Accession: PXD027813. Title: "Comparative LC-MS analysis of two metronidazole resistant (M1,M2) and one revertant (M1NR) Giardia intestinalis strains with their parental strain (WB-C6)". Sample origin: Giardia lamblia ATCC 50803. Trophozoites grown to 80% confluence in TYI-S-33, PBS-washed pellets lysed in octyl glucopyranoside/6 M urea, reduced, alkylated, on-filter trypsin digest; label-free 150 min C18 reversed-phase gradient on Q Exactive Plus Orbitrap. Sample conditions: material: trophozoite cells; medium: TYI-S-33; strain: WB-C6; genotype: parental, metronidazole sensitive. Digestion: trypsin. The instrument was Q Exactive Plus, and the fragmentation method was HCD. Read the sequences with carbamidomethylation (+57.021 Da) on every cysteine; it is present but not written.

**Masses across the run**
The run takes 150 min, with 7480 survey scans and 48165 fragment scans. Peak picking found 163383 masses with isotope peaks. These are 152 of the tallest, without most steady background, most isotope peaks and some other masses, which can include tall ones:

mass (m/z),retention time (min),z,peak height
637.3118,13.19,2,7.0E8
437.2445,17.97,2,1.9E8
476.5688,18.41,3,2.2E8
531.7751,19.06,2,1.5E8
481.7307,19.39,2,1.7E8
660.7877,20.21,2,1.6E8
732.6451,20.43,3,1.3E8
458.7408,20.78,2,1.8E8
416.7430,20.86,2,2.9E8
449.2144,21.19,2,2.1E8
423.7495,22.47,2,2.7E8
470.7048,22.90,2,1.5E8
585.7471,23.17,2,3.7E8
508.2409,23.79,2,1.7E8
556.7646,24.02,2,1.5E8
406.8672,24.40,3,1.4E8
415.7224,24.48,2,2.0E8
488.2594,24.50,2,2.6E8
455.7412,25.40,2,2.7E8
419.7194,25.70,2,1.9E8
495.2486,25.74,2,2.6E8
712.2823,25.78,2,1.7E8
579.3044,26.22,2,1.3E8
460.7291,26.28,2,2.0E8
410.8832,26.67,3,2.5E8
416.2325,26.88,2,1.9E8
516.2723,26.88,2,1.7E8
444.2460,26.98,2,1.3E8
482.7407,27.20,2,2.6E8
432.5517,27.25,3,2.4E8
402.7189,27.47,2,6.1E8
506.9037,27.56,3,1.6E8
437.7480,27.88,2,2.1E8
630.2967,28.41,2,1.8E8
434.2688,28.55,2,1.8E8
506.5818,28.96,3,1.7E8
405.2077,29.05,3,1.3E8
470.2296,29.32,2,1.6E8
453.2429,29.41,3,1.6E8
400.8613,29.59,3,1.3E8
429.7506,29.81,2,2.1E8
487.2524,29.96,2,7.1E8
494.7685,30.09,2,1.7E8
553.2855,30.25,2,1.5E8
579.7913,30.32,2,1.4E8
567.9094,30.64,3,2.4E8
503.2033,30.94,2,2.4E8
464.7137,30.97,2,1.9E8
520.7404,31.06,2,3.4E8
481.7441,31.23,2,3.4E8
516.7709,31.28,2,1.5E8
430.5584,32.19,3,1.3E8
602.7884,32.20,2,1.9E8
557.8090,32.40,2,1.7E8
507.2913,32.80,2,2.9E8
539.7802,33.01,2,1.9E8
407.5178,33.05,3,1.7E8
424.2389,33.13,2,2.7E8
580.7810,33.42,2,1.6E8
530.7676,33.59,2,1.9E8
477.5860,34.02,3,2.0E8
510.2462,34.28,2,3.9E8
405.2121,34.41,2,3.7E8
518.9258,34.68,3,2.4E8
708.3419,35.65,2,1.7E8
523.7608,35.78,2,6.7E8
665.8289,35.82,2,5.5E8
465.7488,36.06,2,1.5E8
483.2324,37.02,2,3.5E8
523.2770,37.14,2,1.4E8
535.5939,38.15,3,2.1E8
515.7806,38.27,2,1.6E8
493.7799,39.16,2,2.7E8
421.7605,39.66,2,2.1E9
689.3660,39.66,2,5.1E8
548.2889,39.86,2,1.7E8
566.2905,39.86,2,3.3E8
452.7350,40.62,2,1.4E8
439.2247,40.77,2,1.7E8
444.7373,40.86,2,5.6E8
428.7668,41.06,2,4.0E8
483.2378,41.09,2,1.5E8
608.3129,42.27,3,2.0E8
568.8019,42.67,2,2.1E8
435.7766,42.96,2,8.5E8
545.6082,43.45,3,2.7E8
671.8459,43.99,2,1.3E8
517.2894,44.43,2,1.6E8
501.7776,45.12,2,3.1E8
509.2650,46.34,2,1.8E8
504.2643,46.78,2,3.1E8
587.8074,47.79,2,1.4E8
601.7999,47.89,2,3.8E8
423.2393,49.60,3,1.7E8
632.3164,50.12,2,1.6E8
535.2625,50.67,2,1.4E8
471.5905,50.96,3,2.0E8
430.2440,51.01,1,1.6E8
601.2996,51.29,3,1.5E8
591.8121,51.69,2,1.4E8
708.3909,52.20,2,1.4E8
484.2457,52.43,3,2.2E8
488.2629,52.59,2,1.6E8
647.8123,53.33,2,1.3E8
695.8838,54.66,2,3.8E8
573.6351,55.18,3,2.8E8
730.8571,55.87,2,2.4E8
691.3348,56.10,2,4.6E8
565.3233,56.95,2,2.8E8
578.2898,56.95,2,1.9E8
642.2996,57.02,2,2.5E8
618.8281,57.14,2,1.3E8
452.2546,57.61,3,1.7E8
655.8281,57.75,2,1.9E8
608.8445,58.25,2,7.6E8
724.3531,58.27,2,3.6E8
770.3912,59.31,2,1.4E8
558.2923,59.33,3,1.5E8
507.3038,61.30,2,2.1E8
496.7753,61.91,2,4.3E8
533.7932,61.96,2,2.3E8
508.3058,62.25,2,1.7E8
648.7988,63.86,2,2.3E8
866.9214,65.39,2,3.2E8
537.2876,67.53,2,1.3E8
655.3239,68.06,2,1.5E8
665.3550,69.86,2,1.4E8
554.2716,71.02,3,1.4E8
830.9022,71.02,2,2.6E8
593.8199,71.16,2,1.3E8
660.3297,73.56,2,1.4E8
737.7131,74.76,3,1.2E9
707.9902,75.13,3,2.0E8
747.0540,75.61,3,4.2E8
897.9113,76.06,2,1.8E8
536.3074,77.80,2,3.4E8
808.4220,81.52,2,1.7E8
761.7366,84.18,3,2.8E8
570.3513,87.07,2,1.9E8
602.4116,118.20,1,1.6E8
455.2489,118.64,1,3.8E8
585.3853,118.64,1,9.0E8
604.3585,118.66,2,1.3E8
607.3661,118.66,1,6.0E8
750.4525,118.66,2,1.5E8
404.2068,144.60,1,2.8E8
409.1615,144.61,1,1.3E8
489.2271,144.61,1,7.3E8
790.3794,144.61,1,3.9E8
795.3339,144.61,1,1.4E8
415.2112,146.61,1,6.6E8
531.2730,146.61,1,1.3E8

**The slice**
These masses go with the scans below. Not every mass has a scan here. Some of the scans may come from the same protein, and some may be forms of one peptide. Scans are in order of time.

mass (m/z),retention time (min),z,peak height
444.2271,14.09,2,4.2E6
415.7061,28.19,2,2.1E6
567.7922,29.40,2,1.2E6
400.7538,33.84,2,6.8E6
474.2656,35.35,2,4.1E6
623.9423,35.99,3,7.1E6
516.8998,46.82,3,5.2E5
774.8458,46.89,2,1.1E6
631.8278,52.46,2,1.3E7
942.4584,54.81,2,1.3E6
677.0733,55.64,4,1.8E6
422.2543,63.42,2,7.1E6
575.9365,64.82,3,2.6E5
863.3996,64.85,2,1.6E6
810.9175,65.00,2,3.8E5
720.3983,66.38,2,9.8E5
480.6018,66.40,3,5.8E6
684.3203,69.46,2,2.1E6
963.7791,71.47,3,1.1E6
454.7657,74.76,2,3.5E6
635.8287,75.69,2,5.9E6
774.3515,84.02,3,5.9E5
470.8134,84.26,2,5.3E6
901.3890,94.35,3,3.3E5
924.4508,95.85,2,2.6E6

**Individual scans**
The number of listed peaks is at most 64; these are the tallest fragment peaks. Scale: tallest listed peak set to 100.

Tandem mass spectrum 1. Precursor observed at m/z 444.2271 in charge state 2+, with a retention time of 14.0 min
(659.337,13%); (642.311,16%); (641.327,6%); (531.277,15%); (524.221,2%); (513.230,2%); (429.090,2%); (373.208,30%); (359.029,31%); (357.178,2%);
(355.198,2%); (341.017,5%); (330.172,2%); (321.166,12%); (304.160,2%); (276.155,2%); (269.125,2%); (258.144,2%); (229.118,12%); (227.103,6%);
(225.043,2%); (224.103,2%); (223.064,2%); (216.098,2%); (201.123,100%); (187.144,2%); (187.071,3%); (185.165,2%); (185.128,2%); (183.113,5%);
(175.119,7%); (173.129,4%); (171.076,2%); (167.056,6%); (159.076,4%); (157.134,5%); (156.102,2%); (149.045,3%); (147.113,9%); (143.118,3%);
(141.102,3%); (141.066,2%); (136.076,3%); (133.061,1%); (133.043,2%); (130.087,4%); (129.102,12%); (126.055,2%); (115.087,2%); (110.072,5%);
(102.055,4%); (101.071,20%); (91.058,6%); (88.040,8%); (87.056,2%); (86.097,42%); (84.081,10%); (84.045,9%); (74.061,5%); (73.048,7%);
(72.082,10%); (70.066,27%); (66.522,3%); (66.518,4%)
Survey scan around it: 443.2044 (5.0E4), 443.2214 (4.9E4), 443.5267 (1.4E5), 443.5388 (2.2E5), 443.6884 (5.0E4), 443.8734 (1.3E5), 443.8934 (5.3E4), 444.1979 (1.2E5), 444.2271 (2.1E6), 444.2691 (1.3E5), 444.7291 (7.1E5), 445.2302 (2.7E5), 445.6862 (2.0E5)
Proposed sequence: DIQSAPEK (prob. 0.99)
Fragment matches:
a2+: 201.123
imm L/I: 86.097
y3+: 373.208
imm P: 70.066
imm Q: 101.071
y6-NH3+: 642.311
y5+: 531.277
y6+: 659.337
y1-H2O+: 129.102
y6-H2O++: 321.166
b2+: 229.118
imm K-NH3: 84.081
y1+: 147.113
imm E-H2O: 84.045
a1+: 88.040
internal PE: 227.103
y6-H2O+: 641.327
imm E: 102.055
y1-NH3+: 130.087
internal SA: 159.076
internal QS: 216.098
y3-H2O+: 355.198
y6++: 330.172
b3+: 357.178
y2+: 276.155
internal SA-H2O: 141.066
y2-H2O+: 258.144

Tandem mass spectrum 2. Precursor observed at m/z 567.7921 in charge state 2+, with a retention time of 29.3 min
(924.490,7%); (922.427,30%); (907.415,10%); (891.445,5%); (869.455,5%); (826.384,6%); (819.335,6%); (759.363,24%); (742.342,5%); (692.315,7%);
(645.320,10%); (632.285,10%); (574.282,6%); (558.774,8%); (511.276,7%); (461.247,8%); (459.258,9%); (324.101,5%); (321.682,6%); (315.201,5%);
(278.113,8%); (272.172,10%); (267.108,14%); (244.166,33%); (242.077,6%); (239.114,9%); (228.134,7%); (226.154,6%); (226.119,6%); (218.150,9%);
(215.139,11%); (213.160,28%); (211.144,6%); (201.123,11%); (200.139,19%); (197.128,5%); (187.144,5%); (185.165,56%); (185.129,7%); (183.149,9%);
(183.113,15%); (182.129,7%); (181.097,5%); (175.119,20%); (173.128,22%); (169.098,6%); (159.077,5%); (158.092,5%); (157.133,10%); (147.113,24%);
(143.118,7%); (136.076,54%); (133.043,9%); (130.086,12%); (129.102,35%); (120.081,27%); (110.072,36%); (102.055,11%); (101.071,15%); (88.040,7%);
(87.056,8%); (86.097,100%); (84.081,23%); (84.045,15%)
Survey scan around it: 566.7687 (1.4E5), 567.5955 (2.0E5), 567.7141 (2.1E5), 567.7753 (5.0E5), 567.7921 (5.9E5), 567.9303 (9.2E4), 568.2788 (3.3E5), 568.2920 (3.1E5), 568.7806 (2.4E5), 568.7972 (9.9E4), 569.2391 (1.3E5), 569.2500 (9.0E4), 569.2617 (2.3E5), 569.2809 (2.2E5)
Proposed sequence: VLYNADTNPK (prob. 0.99)
Fragment matches:
imm L/I: 86.097
a2+: 185.165
imm Y: 136.076
y1-H2O+: 129.102
y2+: 244.166
y8+: 922.427
b2+: 213.160
y1+: 147.113
y7+: 759.363
imm K-NH3: 84.081
y1-NH3+: 130.086
y6+: 645.320
y4+: 459.258
imm N: 87.056
internal YN: 278.113
imm D: 88.040
y2-H2O+: 226.154
y5+: 574.282
y7-NH3+: 742.342

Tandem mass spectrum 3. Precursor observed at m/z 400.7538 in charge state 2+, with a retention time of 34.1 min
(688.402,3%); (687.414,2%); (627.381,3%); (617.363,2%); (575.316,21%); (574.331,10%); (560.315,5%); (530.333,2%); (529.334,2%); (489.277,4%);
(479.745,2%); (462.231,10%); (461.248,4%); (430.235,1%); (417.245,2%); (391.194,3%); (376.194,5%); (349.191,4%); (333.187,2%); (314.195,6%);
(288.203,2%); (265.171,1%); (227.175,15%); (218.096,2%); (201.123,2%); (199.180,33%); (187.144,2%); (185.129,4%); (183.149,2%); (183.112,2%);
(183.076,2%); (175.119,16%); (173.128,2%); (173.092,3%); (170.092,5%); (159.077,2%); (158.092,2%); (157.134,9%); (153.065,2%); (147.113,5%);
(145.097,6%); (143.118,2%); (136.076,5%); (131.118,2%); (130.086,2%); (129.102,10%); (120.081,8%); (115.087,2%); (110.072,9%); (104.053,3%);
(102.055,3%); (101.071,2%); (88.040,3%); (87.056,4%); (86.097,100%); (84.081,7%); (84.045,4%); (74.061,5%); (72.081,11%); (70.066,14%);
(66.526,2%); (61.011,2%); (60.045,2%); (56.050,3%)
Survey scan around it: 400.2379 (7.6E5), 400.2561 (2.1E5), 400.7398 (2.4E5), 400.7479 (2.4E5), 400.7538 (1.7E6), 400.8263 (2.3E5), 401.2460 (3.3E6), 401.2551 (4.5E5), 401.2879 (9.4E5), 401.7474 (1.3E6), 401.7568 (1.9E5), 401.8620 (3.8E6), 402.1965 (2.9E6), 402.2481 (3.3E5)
Proposed sequence: LLLQSAR (prob. 0.80)
Fragment matches:
imm L/I: 86.097
a2+: 199.180
y1+: 175.119
b2+: 227.175
y5+: 574.331
imm Q-NH3: 84.045
y4+: 461.248
imm Q: 101.071
y1-NH3+: 158.092
imm S: 60.045
y6+: 687.414
y3+: 333.187
internal SA: 159.077

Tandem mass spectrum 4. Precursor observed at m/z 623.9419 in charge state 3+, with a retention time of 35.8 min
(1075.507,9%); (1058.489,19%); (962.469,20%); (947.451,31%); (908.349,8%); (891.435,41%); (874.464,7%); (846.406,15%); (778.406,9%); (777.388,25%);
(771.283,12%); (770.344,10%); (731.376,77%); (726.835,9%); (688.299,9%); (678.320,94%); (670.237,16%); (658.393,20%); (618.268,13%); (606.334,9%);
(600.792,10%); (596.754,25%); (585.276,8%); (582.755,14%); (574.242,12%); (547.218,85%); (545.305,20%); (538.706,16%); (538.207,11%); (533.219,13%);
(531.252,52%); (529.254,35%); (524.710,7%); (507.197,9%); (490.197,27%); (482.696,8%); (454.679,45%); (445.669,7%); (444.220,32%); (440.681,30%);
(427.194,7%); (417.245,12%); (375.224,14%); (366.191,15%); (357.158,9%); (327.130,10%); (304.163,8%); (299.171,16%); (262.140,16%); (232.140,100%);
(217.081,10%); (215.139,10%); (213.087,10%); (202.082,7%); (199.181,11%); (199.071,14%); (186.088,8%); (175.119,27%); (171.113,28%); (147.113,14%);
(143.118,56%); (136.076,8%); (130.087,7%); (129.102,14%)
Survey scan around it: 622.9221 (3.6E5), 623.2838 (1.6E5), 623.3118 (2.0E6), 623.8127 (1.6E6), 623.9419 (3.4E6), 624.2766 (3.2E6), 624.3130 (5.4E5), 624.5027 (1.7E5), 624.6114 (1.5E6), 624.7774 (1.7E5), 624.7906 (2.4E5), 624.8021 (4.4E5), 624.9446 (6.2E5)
Proposed sequence: [+42.0106]-SSNSHDTHANVFSPDGR (prob. 0.99)
Fragment matches:
y2+: 232.140
y6+: 678.320
b10++: 547.218
y5+: 531.252
b8++: 454.679
y8+: 891.435
y4+: 444.220
b9++: 490.197
y1+: 175.119
b11++: 596.754
y7+: 777.388
y9+: 962.469
b6+: 670.237
b10-NH3++: 538.706
b2-H2O+: 199.071
prec-NH3+++: 618.268
b7+: 771.283
y14++: 770.344
y11++: 600.792
b2+: 217.081
internal PD: 213.087
y13++: 726.835
internal AN: 186.088
b8+: 908.349
internal SN: 202.082
b8-H2O++: 445.669
y4-NH3+: 427.194

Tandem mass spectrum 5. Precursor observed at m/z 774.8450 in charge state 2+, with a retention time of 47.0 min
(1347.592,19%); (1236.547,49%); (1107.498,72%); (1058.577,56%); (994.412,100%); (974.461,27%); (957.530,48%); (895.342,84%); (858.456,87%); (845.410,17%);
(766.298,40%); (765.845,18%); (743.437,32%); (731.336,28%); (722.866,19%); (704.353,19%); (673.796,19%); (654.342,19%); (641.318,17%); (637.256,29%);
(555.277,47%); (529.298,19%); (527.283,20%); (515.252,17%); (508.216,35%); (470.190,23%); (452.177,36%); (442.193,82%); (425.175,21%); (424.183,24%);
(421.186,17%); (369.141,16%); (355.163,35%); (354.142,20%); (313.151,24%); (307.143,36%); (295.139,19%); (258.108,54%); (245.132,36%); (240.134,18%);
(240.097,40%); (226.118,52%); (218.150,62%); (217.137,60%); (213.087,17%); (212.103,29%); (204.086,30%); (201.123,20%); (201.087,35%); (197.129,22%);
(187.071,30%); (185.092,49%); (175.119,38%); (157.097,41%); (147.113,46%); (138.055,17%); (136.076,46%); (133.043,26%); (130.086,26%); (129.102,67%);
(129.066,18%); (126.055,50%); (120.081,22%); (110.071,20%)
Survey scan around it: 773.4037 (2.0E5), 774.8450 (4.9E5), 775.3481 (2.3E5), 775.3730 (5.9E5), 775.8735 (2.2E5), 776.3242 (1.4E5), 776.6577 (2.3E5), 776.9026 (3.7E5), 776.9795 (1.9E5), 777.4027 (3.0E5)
Proposed sequence: SPQELVEEESNCK (prob. 0.99)
Fragment matches:
y8+: 994.412
y7+: 895.342
b4+: 442.193
y9+: 1107.498
y1-H2O+: 129.102
internal QE: 258.108
internal PQ: 226.118
b2+: 185.092
y10+: 1236.547
b5+: 555.277
y1+: 147.113
a2+: 157.097
y6+: 766.298
internal QE-H2O: 240.097
y2+: 307.143
y4+: 508.216
internal PQE: 355.163
y5+: 637.256
y12++: 731.336
imm C(cam): 133.043
y1-NH3+: 130.086
b3+: 313.151
b4-H2O+: 424.183
a5+: 527.283
b3-H2O+: 295.139
y11-H2O++: 673.796
b6+: 654.342
prec-H2O++: 765.845
y3+: 421.186

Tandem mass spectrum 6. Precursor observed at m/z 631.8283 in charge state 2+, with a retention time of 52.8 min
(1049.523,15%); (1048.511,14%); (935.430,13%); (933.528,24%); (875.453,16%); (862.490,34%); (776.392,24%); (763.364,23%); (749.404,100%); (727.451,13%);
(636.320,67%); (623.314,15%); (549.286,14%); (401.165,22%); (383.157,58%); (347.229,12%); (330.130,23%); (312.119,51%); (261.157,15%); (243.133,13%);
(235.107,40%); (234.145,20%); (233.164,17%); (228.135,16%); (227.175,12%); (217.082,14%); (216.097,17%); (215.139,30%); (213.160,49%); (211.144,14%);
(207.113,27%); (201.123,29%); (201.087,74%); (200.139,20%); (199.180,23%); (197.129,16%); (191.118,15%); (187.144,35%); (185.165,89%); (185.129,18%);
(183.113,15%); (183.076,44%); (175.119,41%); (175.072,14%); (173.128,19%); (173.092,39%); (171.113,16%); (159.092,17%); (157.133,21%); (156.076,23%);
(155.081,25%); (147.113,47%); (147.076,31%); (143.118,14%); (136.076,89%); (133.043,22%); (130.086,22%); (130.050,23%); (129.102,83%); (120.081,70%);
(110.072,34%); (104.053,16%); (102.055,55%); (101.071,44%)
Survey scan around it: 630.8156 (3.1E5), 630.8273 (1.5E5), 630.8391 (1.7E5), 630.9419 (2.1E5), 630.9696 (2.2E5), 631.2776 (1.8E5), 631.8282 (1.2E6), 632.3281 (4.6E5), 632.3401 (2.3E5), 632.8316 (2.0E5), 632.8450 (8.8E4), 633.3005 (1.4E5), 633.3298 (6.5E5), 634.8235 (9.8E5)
Proposed sequence: EAEAIISSDLSK (prob. 0.99)
Fragment matches:
y7+: 749.404
y1-H2O+: 129.102
b2+: 201.087
y6+: 636.320
b4-H2O+: 383.157
a1+: 102.055
b3-H2O+: 312.119
y1+: 147.113
b2-H2O+: 183.076
a2+: 173.092
y8+: 862.490
y9+: 933.528
b3+: 330.130
b4+: 401.165
y1-NH3+: 130.086
y2+: 234.145
prec-NH3++: 623.314
y5+: 549.286
y3+: 347.229

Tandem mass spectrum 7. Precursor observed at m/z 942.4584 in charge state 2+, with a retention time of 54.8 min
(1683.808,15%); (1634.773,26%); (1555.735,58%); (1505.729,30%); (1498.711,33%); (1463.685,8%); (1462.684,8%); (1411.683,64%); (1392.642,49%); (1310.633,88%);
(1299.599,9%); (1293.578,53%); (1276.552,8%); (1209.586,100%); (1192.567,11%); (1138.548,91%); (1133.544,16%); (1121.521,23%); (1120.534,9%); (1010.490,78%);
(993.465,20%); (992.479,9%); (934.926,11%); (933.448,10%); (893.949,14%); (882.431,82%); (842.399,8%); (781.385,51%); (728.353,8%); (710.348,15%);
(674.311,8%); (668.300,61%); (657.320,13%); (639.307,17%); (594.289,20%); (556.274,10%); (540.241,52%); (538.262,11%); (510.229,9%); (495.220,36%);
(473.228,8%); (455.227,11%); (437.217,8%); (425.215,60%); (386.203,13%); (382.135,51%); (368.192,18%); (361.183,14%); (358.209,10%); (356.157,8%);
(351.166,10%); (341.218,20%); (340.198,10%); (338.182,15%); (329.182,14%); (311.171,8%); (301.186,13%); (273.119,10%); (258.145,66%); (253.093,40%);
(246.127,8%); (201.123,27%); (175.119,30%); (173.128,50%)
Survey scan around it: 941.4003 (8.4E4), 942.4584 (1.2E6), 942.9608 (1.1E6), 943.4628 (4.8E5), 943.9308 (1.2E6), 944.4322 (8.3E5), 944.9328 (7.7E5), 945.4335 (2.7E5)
Proposed sequence: SLGAGSTTAQQTLQDSYR (prob. 0.99)
Fragment matches:
y10+: 1209.586
y9+: 1138.548
y11+: 1310.633
y7+: 882.431
y8+: 1010.490
b3+: 258.145
y12+: 1411.683
y5+: 668.300
y3+: 425.215
y14+: 1555.735
y4+: 540.241
y6+: 781.385
a2+: 173.128
y13+: 1498.711
y1+: 175.119
b2+: 201.123
y9-NH3+: 1121.521
y8-NH3+: 993.465
b5-H2O+: 368.192
y16+: 1683.808
y2+: 338.182
b4+: 329.182
b8-H2O+: 657.320
a4+: 301.186
b5+: 386.203
y10-NH3+: 1192.567
b6-H2O+: 455.227
internal GAGS: 273.119
prec-H2O++: 933.448
a5+: 358.209
b7-H2O+: 556.274
y8-H2O+: 992.479
y9-H2O+: 1120.534
b9-H2O+: 728.353
y16++: 842.399
b4-H2O+: 311.171

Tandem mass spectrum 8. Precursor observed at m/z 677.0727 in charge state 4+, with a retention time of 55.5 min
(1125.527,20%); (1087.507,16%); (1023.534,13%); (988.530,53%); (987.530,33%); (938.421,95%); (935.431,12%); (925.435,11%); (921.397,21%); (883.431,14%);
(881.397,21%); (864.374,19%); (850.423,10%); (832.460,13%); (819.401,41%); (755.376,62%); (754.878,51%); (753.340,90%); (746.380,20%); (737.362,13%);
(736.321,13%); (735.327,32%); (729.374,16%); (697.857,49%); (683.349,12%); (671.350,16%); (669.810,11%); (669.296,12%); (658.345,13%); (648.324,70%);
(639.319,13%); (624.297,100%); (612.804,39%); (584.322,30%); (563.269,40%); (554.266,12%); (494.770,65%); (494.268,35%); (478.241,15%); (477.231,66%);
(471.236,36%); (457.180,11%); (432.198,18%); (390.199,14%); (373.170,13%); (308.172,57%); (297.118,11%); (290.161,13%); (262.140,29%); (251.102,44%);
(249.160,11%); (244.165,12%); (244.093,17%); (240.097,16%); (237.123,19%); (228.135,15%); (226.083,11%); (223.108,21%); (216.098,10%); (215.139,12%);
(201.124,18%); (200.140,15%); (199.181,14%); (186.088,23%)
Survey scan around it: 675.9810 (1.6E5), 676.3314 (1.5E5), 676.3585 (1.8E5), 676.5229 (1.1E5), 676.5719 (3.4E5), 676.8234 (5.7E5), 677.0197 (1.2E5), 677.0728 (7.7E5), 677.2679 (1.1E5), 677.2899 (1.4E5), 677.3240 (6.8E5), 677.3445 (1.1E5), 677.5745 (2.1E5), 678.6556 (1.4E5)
Proposed sequence: no confident match

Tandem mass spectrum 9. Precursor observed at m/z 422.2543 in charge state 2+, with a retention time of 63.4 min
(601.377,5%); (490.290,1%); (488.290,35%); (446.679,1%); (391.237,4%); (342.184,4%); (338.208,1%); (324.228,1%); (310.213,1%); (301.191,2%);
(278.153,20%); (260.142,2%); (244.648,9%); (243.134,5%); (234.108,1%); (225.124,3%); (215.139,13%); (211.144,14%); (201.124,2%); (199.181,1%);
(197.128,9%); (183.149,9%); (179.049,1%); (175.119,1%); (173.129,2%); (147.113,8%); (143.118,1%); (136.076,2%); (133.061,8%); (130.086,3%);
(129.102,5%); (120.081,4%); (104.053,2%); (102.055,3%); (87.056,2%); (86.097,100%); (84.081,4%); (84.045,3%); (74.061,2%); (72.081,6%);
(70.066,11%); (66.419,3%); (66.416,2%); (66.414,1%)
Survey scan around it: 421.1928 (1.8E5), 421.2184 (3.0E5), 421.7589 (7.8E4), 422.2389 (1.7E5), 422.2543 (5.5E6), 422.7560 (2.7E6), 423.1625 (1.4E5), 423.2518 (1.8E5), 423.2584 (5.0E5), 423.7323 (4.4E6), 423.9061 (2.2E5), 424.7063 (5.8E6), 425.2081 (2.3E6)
Proposed sequence: ELLPIMK (prob. 0.95)
Fragment matches:
imm L/I: 86.097
y4+: 488.290
y2+: 278.153
internal LP: 211.144
a2+: 215.139
imm P: 70.066
y4++: 244.648
internal LP-CO: 183.149
y1+: 147.113
y5+: 601.377
y1-H2O+: 129.102
b2+: 243.134
y3+: 391.237
internal PIM: 342.184
imm K-NH3: 84.081
b2-H2O+: 225.124
a1+: 102.055
y1-NH3+: 130.086
imm E-H2O: 84.045
imm M: 104.053
y2-H2O+: 260.142
y5++: 301.191
internal LLP: 324.228
b3-H2O+: 338.208

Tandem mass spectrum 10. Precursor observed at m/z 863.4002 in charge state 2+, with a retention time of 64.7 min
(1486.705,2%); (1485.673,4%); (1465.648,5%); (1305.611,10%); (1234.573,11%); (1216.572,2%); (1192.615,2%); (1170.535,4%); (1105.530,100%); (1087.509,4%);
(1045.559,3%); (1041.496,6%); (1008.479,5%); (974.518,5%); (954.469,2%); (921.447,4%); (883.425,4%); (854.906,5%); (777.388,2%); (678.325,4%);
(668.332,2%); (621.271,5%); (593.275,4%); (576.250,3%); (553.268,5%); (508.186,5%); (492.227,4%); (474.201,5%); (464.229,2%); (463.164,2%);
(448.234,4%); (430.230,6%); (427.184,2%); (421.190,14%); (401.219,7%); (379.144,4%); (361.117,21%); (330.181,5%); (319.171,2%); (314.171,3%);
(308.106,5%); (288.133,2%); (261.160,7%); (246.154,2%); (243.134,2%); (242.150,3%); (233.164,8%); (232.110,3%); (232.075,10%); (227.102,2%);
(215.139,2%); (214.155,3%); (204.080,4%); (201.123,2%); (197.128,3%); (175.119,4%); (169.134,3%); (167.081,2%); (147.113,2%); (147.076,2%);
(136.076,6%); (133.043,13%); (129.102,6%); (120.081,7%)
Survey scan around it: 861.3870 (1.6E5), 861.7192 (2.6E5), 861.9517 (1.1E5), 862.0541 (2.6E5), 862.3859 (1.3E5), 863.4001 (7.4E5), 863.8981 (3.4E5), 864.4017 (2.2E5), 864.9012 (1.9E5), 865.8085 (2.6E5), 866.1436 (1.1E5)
Proposed sequence: LFCAEPSGSVTEAMAR (prob. 0.99)
Fragment matches:
y11+: 1105.530
internal CAE: 361.117
b3+: 421.190
imm C(cam): 133.043
y12+: 1234.573
y13+: 1305.611
internal CA: 232.075
a2+: 233.164
imm F: 120.081
b2+: 261.160
internal FC: 308.106
internal FCAE: 508.186
y14+: 1465.648
y11++: 553.268
y10+: 1008.479
b5+: 621.271
y9+: 921.447
y6+: 678.325
b4+: 492.227
internal CA-CO: 204.080
internal FCA: 379.144
y4+: 448.234
a5+: 593.275
y1+: 175.119
y2+: 246.154
internal VT: 201.123
y7+: 777.388
internal EP: 227.102
y12-H2O+: 1216.572
a4+: 464.229

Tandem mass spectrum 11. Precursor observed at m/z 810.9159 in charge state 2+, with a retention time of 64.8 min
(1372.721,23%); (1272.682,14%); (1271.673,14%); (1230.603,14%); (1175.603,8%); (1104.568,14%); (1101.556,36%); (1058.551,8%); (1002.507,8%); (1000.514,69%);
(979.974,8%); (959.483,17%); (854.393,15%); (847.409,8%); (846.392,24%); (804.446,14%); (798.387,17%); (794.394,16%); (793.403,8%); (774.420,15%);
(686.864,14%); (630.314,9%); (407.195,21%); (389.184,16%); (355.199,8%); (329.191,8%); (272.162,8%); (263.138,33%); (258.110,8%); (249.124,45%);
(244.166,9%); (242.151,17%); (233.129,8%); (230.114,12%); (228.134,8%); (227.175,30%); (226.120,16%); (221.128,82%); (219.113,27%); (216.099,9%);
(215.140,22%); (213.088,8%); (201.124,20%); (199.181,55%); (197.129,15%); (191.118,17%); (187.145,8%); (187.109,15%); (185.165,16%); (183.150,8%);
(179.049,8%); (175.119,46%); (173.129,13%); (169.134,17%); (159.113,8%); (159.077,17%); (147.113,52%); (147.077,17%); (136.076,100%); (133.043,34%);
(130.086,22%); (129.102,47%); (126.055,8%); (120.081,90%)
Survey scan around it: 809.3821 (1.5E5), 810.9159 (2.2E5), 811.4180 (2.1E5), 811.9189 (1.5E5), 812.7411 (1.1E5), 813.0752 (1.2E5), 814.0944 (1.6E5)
Proposed sequence: TFTGLTPEHVDYLK (prob. 0.99)
Fragment matches:
imm Y: 136.076
imm F: 120.081
a2+: 221.128
y8+: 1000.514
y1+: 147.113
y1-H2O+: 129.102
b2+: 249.124
y9+: 1101.556
y12+: 1372.721
internal LT: 215.140
y1-NH3+: 130.086
b4+: 407.195
internal TG: 159.077
b4-H2O+: 389.184
y6+: 774.420
internal LT-H2O: 197.129
y11+ isotope: 1272.682
y12++: 686.864
y11+: 1271.673
internal TGL: 272.162
internal LT-CO: 187.145

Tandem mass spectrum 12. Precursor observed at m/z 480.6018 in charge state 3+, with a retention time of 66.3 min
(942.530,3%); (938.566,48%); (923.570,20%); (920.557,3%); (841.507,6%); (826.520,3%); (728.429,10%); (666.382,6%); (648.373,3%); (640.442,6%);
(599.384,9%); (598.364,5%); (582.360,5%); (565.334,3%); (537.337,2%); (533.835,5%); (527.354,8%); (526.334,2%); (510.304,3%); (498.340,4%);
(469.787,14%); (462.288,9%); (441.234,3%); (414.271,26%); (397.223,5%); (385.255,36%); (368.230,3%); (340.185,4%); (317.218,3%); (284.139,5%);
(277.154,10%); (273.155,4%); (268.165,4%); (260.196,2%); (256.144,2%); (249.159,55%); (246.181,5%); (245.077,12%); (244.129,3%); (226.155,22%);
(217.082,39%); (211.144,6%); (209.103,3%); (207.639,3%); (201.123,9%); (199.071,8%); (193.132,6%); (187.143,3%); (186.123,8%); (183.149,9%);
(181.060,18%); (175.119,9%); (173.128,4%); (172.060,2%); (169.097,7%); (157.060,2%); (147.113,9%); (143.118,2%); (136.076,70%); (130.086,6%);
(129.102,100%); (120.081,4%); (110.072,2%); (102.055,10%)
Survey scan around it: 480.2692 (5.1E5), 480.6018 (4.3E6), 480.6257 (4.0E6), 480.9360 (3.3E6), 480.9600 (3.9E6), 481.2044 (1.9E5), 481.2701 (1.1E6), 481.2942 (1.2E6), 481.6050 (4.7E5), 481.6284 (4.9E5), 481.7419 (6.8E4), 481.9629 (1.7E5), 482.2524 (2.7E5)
Proposed sequence: DESGKPWILPAVK (prob. 0.99)
Fragment matches:
y1-H2O+: 129.102
a2+: 217.082
y4+: 414.271
y8+: 923.570
b2+: 245.077
imm E: 102.055
y8++: 462.288
y1+: 147.113
y5+: 527.354
y6+: 640.442
y1-NH3+: 130.086
internal PWI: 397.223
y2+: 246.181
y11++: 598.364
internal SGK: 273.155
internal PAV: 268.165
y4++: 207.639
y7+: 826.520
internal PWIL: 510.304
y3+: 317.218
y9++: 526.334
Probably mixed in: YLPKPLETIPIR/3 at m/z 480.63, with y1+ 175.119, b2+ 277.154, y3+ 385.255, y4+ 498.340, y5+ 599.384, y6+ 728.429, y8+ 938.566, b8+ 942.530

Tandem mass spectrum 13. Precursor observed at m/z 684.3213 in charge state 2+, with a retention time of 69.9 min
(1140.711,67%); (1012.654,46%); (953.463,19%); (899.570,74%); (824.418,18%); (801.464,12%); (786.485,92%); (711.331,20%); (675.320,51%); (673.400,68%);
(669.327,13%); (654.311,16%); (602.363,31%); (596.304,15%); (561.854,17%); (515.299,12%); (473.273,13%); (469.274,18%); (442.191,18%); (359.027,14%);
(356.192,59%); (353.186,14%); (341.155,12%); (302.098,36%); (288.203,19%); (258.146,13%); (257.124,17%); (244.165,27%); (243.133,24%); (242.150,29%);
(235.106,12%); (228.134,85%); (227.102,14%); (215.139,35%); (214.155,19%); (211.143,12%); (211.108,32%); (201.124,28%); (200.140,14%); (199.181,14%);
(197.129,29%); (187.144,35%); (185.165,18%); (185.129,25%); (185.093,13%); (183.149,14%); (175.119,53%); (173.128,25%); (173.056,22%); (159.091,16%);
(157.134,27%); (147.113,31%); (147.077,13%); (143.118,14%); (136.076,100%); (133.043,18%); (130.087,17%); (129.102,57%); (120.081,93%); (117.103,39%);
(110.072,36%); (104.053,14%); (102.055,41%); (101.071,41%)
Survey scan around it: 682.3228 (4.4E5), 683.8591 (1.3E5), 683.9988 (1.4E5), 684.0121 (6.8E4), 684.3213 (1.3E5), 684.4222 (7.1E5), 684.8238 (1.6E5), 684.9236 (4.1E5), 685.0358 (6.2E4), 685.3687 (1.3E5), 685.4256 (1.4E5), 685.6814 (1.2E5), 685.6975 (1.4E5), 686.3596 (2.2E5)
Proposed sequence: DGELEIDFSNTK (prob. 0.99)
Fragment matches:
imm F: 120.081
y1-H2O+: 129.102
prec-H2O++: 675.320
imm E: 102.055
b3+: 302.098
y1+: 147.113
b2+: 173.056
y6+: 711.331
y8+: 953.463
y7+: 824.418
y1-NH3+: 130.087
y5+: 596.304

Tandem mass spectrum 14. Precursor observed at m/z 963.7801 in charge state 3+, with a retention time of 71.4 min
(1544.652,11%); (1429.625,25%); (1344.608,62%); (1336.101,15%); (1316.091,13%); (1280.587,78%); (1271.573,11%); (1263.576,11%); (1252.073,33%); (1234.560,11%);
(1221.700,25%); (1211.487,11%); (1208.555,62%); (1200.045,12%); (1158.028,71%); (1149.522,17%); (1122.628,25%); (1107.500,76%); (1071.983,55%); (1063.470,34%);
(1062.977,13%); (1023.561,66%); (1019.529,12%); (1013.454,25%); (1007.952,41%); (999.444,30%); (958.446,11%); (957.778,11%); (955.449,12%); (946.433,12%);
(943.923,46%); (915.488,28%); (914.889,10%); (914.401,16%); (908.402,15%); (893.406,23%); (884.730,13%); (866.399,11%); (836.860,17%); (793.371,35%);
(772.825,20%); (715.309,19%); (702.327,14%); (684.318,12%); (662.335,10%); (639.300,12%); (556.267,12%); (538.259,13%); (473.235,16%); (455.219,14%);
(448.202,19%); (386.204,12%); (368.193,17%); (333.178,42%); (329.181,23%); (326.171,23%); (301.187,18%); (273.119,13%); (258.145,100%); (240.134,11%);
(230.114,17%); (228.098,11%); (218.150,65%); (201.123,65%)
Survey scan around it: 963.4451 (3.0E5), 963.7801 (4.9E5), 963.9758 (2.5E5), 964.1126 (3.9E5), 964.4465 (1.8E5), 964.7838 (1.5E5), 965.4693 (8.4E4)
Proposed sequence: SLGAGSTTAQQTLQDSYRDDMTLDDAK with an M+1 precursor (prob. 0.99)
Fragment matches:
b3+: 258.145
y23++: 1280.587
y19++: 1107.500
y20++: 1158.028
y2+: 218.150
b2+: 201.123
y25++: 1344.608
y21++: 1208.555
y18++: 1071.983
y16++: 943.923
y3+: 333.178
y17++: 1007.952
y7+: 793.371
y18-NH3++: 1063.470
y22++: 1252.073
y17-NH3++: 999.444
y12+: 1429.625
b4+: 329.181
y15++: 893.406
y13++: 772.825
y4+: 448.202
y12++: 715.309
a4+: 301.187
y20-NH3++: 1149.522
y14++: 836.860
b5-H2O+: 368.193
internal QT: 230.114
b6+: 473.235
y8+: 908.402
b25++: 1336.101
b6-H2O+: 455.219
y18-H2O++: 1062.977
internal GAGS: 273.119
y24++: 1316.091
y21-NH3++: 1200.045
b7-H2O+: 556.267
b5+: 386.204
y23-H2O++: 1271.573
b3-H2O+: 240.134
y13+: 1544.652
prec-NH3+++: 957.778
y6+: 662.335

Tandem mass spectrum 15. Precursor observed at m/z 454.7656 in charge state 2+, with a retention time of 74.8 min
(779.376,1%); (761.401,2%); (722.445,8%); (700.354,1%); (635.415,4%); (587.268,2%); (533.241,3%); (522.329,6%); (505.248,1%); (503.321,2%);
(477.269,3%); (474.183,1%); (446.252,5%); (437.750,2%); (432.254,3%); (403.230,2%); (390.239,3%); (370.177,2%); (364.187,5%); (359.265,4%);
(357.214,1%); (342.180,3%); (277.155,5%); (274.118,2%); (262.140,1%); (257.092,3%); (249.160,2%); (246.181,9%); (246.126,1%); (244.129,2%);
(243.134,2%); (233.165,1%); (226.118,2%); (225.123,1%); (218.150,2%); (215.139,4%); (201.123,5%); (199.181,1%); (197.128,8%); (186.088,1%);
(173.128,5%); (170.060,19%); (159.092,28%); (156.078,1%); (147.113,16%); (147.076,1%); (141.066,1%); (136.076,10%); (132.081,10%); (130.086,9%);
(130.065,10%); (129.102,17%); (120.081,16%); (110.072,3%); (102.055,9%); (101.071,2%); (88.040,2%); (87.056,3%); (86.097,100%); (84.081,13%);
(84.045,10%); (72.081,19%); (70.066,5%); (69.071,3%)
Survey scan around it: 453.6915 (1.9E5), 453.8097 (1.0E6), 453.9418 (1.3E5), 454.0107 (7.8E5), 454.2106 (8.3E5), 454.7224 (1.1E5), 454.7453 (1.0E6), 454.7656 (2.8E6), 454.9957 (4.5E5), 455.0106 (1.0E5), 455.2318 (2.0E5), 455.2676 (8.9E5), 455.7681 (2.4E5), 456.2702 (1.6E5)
Proposed sequence: WSIYLVK (prob. 0.99)
Fragment matches:
imm L/I: 86.097
imm W: 159.092
imm V: 72.081
y1-H2O+: 129.102
y1+: 147.113
imm K-NH3: 84.081
imm Y: 136.076
y1-NH3+: 130.086
y2+: 246.181
y6+: 722.445
y4+: 522.329
internal SIY: 364.187
prec-NH3++: 446.252
internal SI: 201.123
internal SI-CO: 173.128
internal IY: 277.155
y5+: 635.415
y3+: 359.265
internal SIYL: 477.269
internal IYL: 390.239
b2+: 274.118
internal IY-CO: 249.160
a2+: 246.126

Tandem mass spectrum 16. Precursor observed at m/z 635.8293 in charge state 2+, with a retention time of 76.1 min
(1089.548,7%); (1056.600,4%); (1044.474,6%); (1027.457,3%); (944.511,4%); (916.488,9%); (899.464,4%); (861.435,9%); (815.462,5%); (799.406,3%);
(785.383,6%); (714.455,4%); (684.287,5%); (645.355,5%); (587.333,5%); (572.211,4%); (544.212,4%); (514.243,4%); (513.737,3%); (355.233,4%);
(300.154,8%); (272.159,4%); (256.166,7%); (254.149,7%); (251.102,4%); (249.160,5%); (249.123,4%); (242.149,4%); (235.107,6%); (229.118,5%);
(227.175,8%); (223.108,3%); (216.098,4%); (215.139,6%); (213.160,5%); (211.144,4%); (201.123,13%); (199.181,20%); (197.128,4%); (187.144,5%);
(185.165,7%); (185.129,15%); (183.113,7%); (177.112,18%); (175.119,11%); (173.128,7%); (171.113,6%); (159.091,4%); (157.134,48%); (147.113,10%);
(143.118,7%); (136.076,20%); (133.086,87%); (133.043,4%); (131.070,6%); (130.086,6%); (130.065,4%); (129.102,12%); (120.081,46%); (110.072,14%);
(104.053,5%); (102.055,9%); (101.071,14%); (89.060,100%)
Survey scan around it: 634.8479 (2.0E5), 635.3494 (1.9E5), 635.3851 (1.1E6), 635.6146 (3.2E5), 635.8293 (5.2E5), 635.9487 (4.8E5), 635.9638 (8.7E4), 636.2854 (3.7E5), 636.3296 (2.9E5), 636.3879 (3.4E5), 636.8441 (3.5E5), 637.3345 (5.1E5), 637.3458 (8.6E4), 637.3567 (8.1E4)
Proposed sequence: LLQMFYDNVK (prob. 0.90)
Fragment matches:
imm F: 120.081
a2+: 199.181
imm Y: 136.076
imm Q: 101.071
y1-H2O+: 129.102
y1+: 147.113
b2+: 227.175
y6+: 785.383
y1-NH3+: 130.086
y8+: 1044.474
imm M: 104.053
b3+: 355.233
y8-H2O++ isotope: 514.243
y8-NH3+: 1027.457
y8-H2O++: 513.737

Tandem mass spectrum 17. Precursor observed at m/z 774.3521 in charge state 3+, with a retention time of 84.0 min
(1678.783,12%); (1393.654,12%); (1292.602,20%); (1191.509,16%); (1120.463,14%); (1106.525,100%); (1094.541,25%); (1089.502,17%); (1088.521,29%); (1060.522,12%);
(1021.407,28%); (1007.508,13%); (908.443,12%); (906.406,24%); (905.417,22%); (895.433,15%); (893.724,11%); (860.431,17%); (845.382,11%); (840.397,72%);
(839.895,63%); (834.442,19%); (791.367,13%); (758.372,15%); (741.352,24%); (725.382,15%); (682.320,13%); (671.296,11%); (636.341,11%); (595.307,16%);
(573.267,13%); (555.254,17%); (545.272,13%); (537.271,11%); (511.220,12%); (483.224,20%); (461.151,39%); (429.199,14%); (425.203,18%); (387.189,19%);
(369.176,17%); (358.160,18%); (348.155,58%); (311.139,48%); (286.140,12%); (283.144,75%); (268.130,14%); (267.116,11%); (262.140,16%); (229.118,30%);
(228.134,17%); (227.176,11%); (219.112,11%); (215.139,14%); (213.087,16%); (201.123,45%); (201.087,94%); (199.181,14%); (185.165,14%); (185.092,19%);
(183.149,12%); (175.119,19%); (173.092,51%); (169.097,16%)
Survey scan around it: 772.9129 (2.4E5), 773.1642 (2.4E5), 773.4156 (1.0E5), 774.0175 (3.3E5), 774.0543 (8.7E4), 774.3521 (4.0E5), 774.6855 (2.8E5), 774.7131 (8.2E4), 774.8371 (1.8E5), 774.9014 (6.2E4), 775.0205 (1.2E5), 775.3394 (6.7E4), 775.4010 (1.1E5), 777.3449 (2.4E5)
Proposed sequence: AEFYMPSTTWPNHYGIYDK with an M+1 precursor (prob. 0.99)
Fragment matches:
y9+: 1106.525
b2+: 201.087
internal FY-CO: 283.144
y14++ isotope: 840.397
y14++: 839.895
b3+: 348.155
a2+: 173.092
internal FY: 311.139
y9-H2O+: 1088.521
y6-NH3+: 741.352
y15++: 905.417
y10+: 1292.602
a4+: 483.224
internal PS: 185.092
internal PSTT: 387.189
y3+: 425.203
y9-NH3+: 1089.502
y5+: 595.307
y2+: 262.140
y6+: 758.372
y7+: 895.433
internal PST-H2O: 268.130
y13++: 791.367
internal PSTTW: 573.267
y14+: 1678.783
y11+: 1393.654
internal PST: 286.140
b4+: 511.220

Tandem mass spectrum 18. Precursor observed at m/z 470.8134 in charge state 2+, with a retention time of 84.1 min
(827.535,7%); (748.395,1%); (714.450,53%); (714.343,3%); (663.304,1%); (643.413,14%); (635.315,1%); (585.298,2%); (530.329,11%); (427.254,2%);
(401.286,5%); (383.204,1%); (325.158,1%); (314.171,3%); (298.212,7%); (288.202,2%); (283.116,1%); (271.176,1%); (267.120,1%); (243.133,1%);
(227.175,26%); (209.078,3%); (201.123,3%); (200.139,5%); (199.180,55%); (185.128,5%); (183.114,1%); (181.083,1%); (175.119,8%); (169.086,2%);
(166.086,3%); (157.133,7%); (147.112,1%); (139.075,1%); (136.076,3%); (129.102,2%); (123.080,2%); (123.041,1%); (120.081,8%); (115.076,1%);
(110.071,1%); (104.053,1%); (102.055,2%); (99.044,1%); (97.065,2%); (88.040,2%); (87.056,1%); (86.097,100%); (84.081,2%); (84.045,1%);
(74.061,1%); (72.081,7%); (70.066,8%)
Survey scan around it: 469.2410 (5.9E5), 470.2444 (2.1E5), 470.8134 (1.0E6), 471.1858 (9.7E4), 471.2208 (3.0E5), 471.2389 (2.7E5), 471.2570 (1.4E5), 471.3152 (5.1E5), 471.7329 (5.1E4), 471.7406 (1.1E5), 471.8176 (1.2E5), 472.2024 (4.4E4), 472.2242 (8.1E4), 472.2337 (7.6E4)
Proposed sequence: LLALEILR (prob. 0.99)
Fragment matches:
imm L/I: 86.097
a2+: 199.180
y6+: 714.450
b2+: 227.175
y5+: 643.413
y4+: 530.329
y1+: 175.119
y7+: 827.535
b3+: 298.212
internal LA-CO: 157.133
y3+: 401.286
internal LA: 185.128
internal ALE: 314.171
internal LALE: 427.254
imm E: 102.055
y2+: 288.202
imm E-H2O: 84.045
internal LE: 243.133
y2-NH3+: 271.176

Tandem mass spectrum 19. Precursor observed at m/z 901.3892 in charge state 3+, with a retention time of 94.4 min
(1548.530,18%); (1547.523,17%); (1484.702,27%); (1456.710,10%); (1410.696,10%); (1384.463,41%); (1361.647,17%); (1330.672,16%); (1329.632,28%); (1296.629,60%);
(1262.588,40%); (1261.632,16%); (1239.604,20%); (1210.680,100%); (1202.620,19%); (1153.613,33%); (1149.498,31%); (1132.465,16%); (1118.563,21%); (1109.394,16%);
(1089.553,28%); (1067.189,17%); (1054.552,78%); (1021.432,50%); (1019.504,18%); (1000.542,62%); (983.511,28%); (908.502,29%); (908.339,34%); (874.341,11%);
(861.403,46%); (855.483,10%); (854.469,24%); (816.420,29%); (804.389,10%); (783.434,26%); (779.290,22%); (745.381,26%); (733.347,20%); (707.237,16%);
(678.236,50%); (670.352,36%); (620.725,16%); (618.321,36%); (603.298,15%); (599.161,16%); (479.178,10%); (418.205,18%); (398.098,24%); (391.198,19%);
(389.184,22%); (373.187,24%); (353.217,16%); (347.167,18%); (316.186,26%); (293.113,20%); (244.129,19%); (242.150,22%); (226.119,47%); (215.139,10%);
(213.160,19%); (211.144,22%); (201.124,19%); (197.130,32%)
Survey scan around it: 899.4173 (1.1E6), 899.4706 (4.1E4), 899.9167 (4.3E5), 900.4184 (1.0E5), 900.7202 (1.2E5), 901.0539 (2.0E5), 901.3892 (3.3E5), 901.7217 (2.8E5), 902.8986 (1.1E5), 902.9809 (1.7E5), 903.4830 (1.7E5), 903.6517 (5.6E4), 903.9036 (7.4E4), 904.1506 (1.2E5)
Proposed sequence: MSMCGLTESNCDYVAEAIHDAVTK (prob. 0.90)
Fragment matches:
y10+: 1054.552
y6+: 670.352
y11+: 1153.613
y9+: 983.511
y7+: 783.434
y8+: 854.469
y4-NH3++: 201.124

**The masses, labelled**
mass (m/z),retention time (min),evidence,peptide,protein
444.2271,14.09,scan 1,DIQSAPEK,Aspartate aminotransferase (A8B1V5)
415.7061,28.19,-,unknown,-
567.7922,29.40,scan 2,VLYNADTNPK,Aspartate aminotransferase (A8B1V5)
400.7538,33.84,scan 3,LLLQSAR (uncertain),"20S proteasome alpha subunit 5 (A8BM37), if the peptide is right"
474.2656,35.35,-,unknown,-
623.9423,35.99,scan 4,[+42.0106]-SSNSHDTHANVFSPDGR,20S proteasome alpha subunit 5 (A8BM37)
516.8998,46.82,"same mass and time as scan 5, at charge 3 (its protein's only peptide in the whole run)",SPQELVEEESNCK,Leucine-rich repeat-containing protein 51 (A8BAM6) (rests on one peptide)
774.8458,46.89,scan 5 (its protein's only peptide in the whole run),SPQELVEEESNCK,Leucine-rich repeat-containing protein 51 (A8BAM6) (rests on one peptide)
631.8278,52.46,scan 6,EAEAIISSDLSK,Aspartate aminotransferase (A8B1V5)
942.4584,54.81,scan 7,SLGAGSTTAQQTLQDSYR,20S proteasome alpha subunit 5 (A8BM37)
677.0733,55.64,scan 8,unknown,-
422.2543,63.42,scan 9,ELLPIMK,Aspartate aminotransferase (A8B1V5)
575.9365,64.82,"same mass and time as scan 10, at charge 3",LFCAEPSGSVTEAMAR,20S proteasome alpha subunit 5 (A8BM37)
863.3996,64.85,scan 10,LFCAEPSGSVTEAMAR,20S proteasome alpha subunit 5 (A8BM37)
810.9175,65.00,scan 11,TFTGLTPEHVDYLK,Aspartate aminotransferase (A8B1V5)
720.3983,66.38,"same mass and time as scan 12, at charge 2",DESGKPWILPAVK,Aspartate aminotransferase (A8B1V5)
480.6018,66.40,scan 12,DESGKPWILPAVK,Aspartate aminotransferase (A8B1V5)
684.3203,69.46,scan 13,DGELEIDFSNTK,Aspartate aminotransferase (A8B1V5)
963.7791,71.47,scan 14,SLGAGSTTAQQTLQDSYRDDMTLDDAK with an M+1 precursor,20S proteasome alpha subunit 5 (A8BM37)
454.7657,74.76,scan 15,WSIYLVK,Aspartate aminotransferase (A8B1V5)
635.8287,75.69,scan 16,LLQMFYDNVK,Aspartate aminotransferase (A8B1V5)
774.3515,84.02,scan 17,AEFYMPSTTWPNHYGIYDK with an M+1 precursor,Aspartate aminotransferase (A8B1V5)
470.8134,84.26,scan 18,LLALEILR,20S proteasome alpha subunit 5 (A8BM37)
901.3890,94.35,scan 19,MSMCGLTESNCDYVAEAIHDAVTK,Aspartate aminotransferase (A8B1V5)
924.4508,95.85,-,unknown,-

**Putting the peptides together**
- Scans 1, 2, 6, 9, 11, 12, 13, 15, 16, 17 and 19: 11 peptides of Aspartate aminotransferase (GL50803_0091056, A8B1V5). These scans cover residues 20-29, 40-64, 125-143, 161-172, 174-181, 205-211, 321-330, 372-385, 388-394 and 399-422 of its 427 residues.
- Scans 4, 7, 10, 14 and 18: 5 peptides of 20S proteasome alpha subunit 5 (GL50803_002980, A8BM37). These scans cover residues 2-18 and 148-198 of its 245 residues. Scan 3 may belong here too.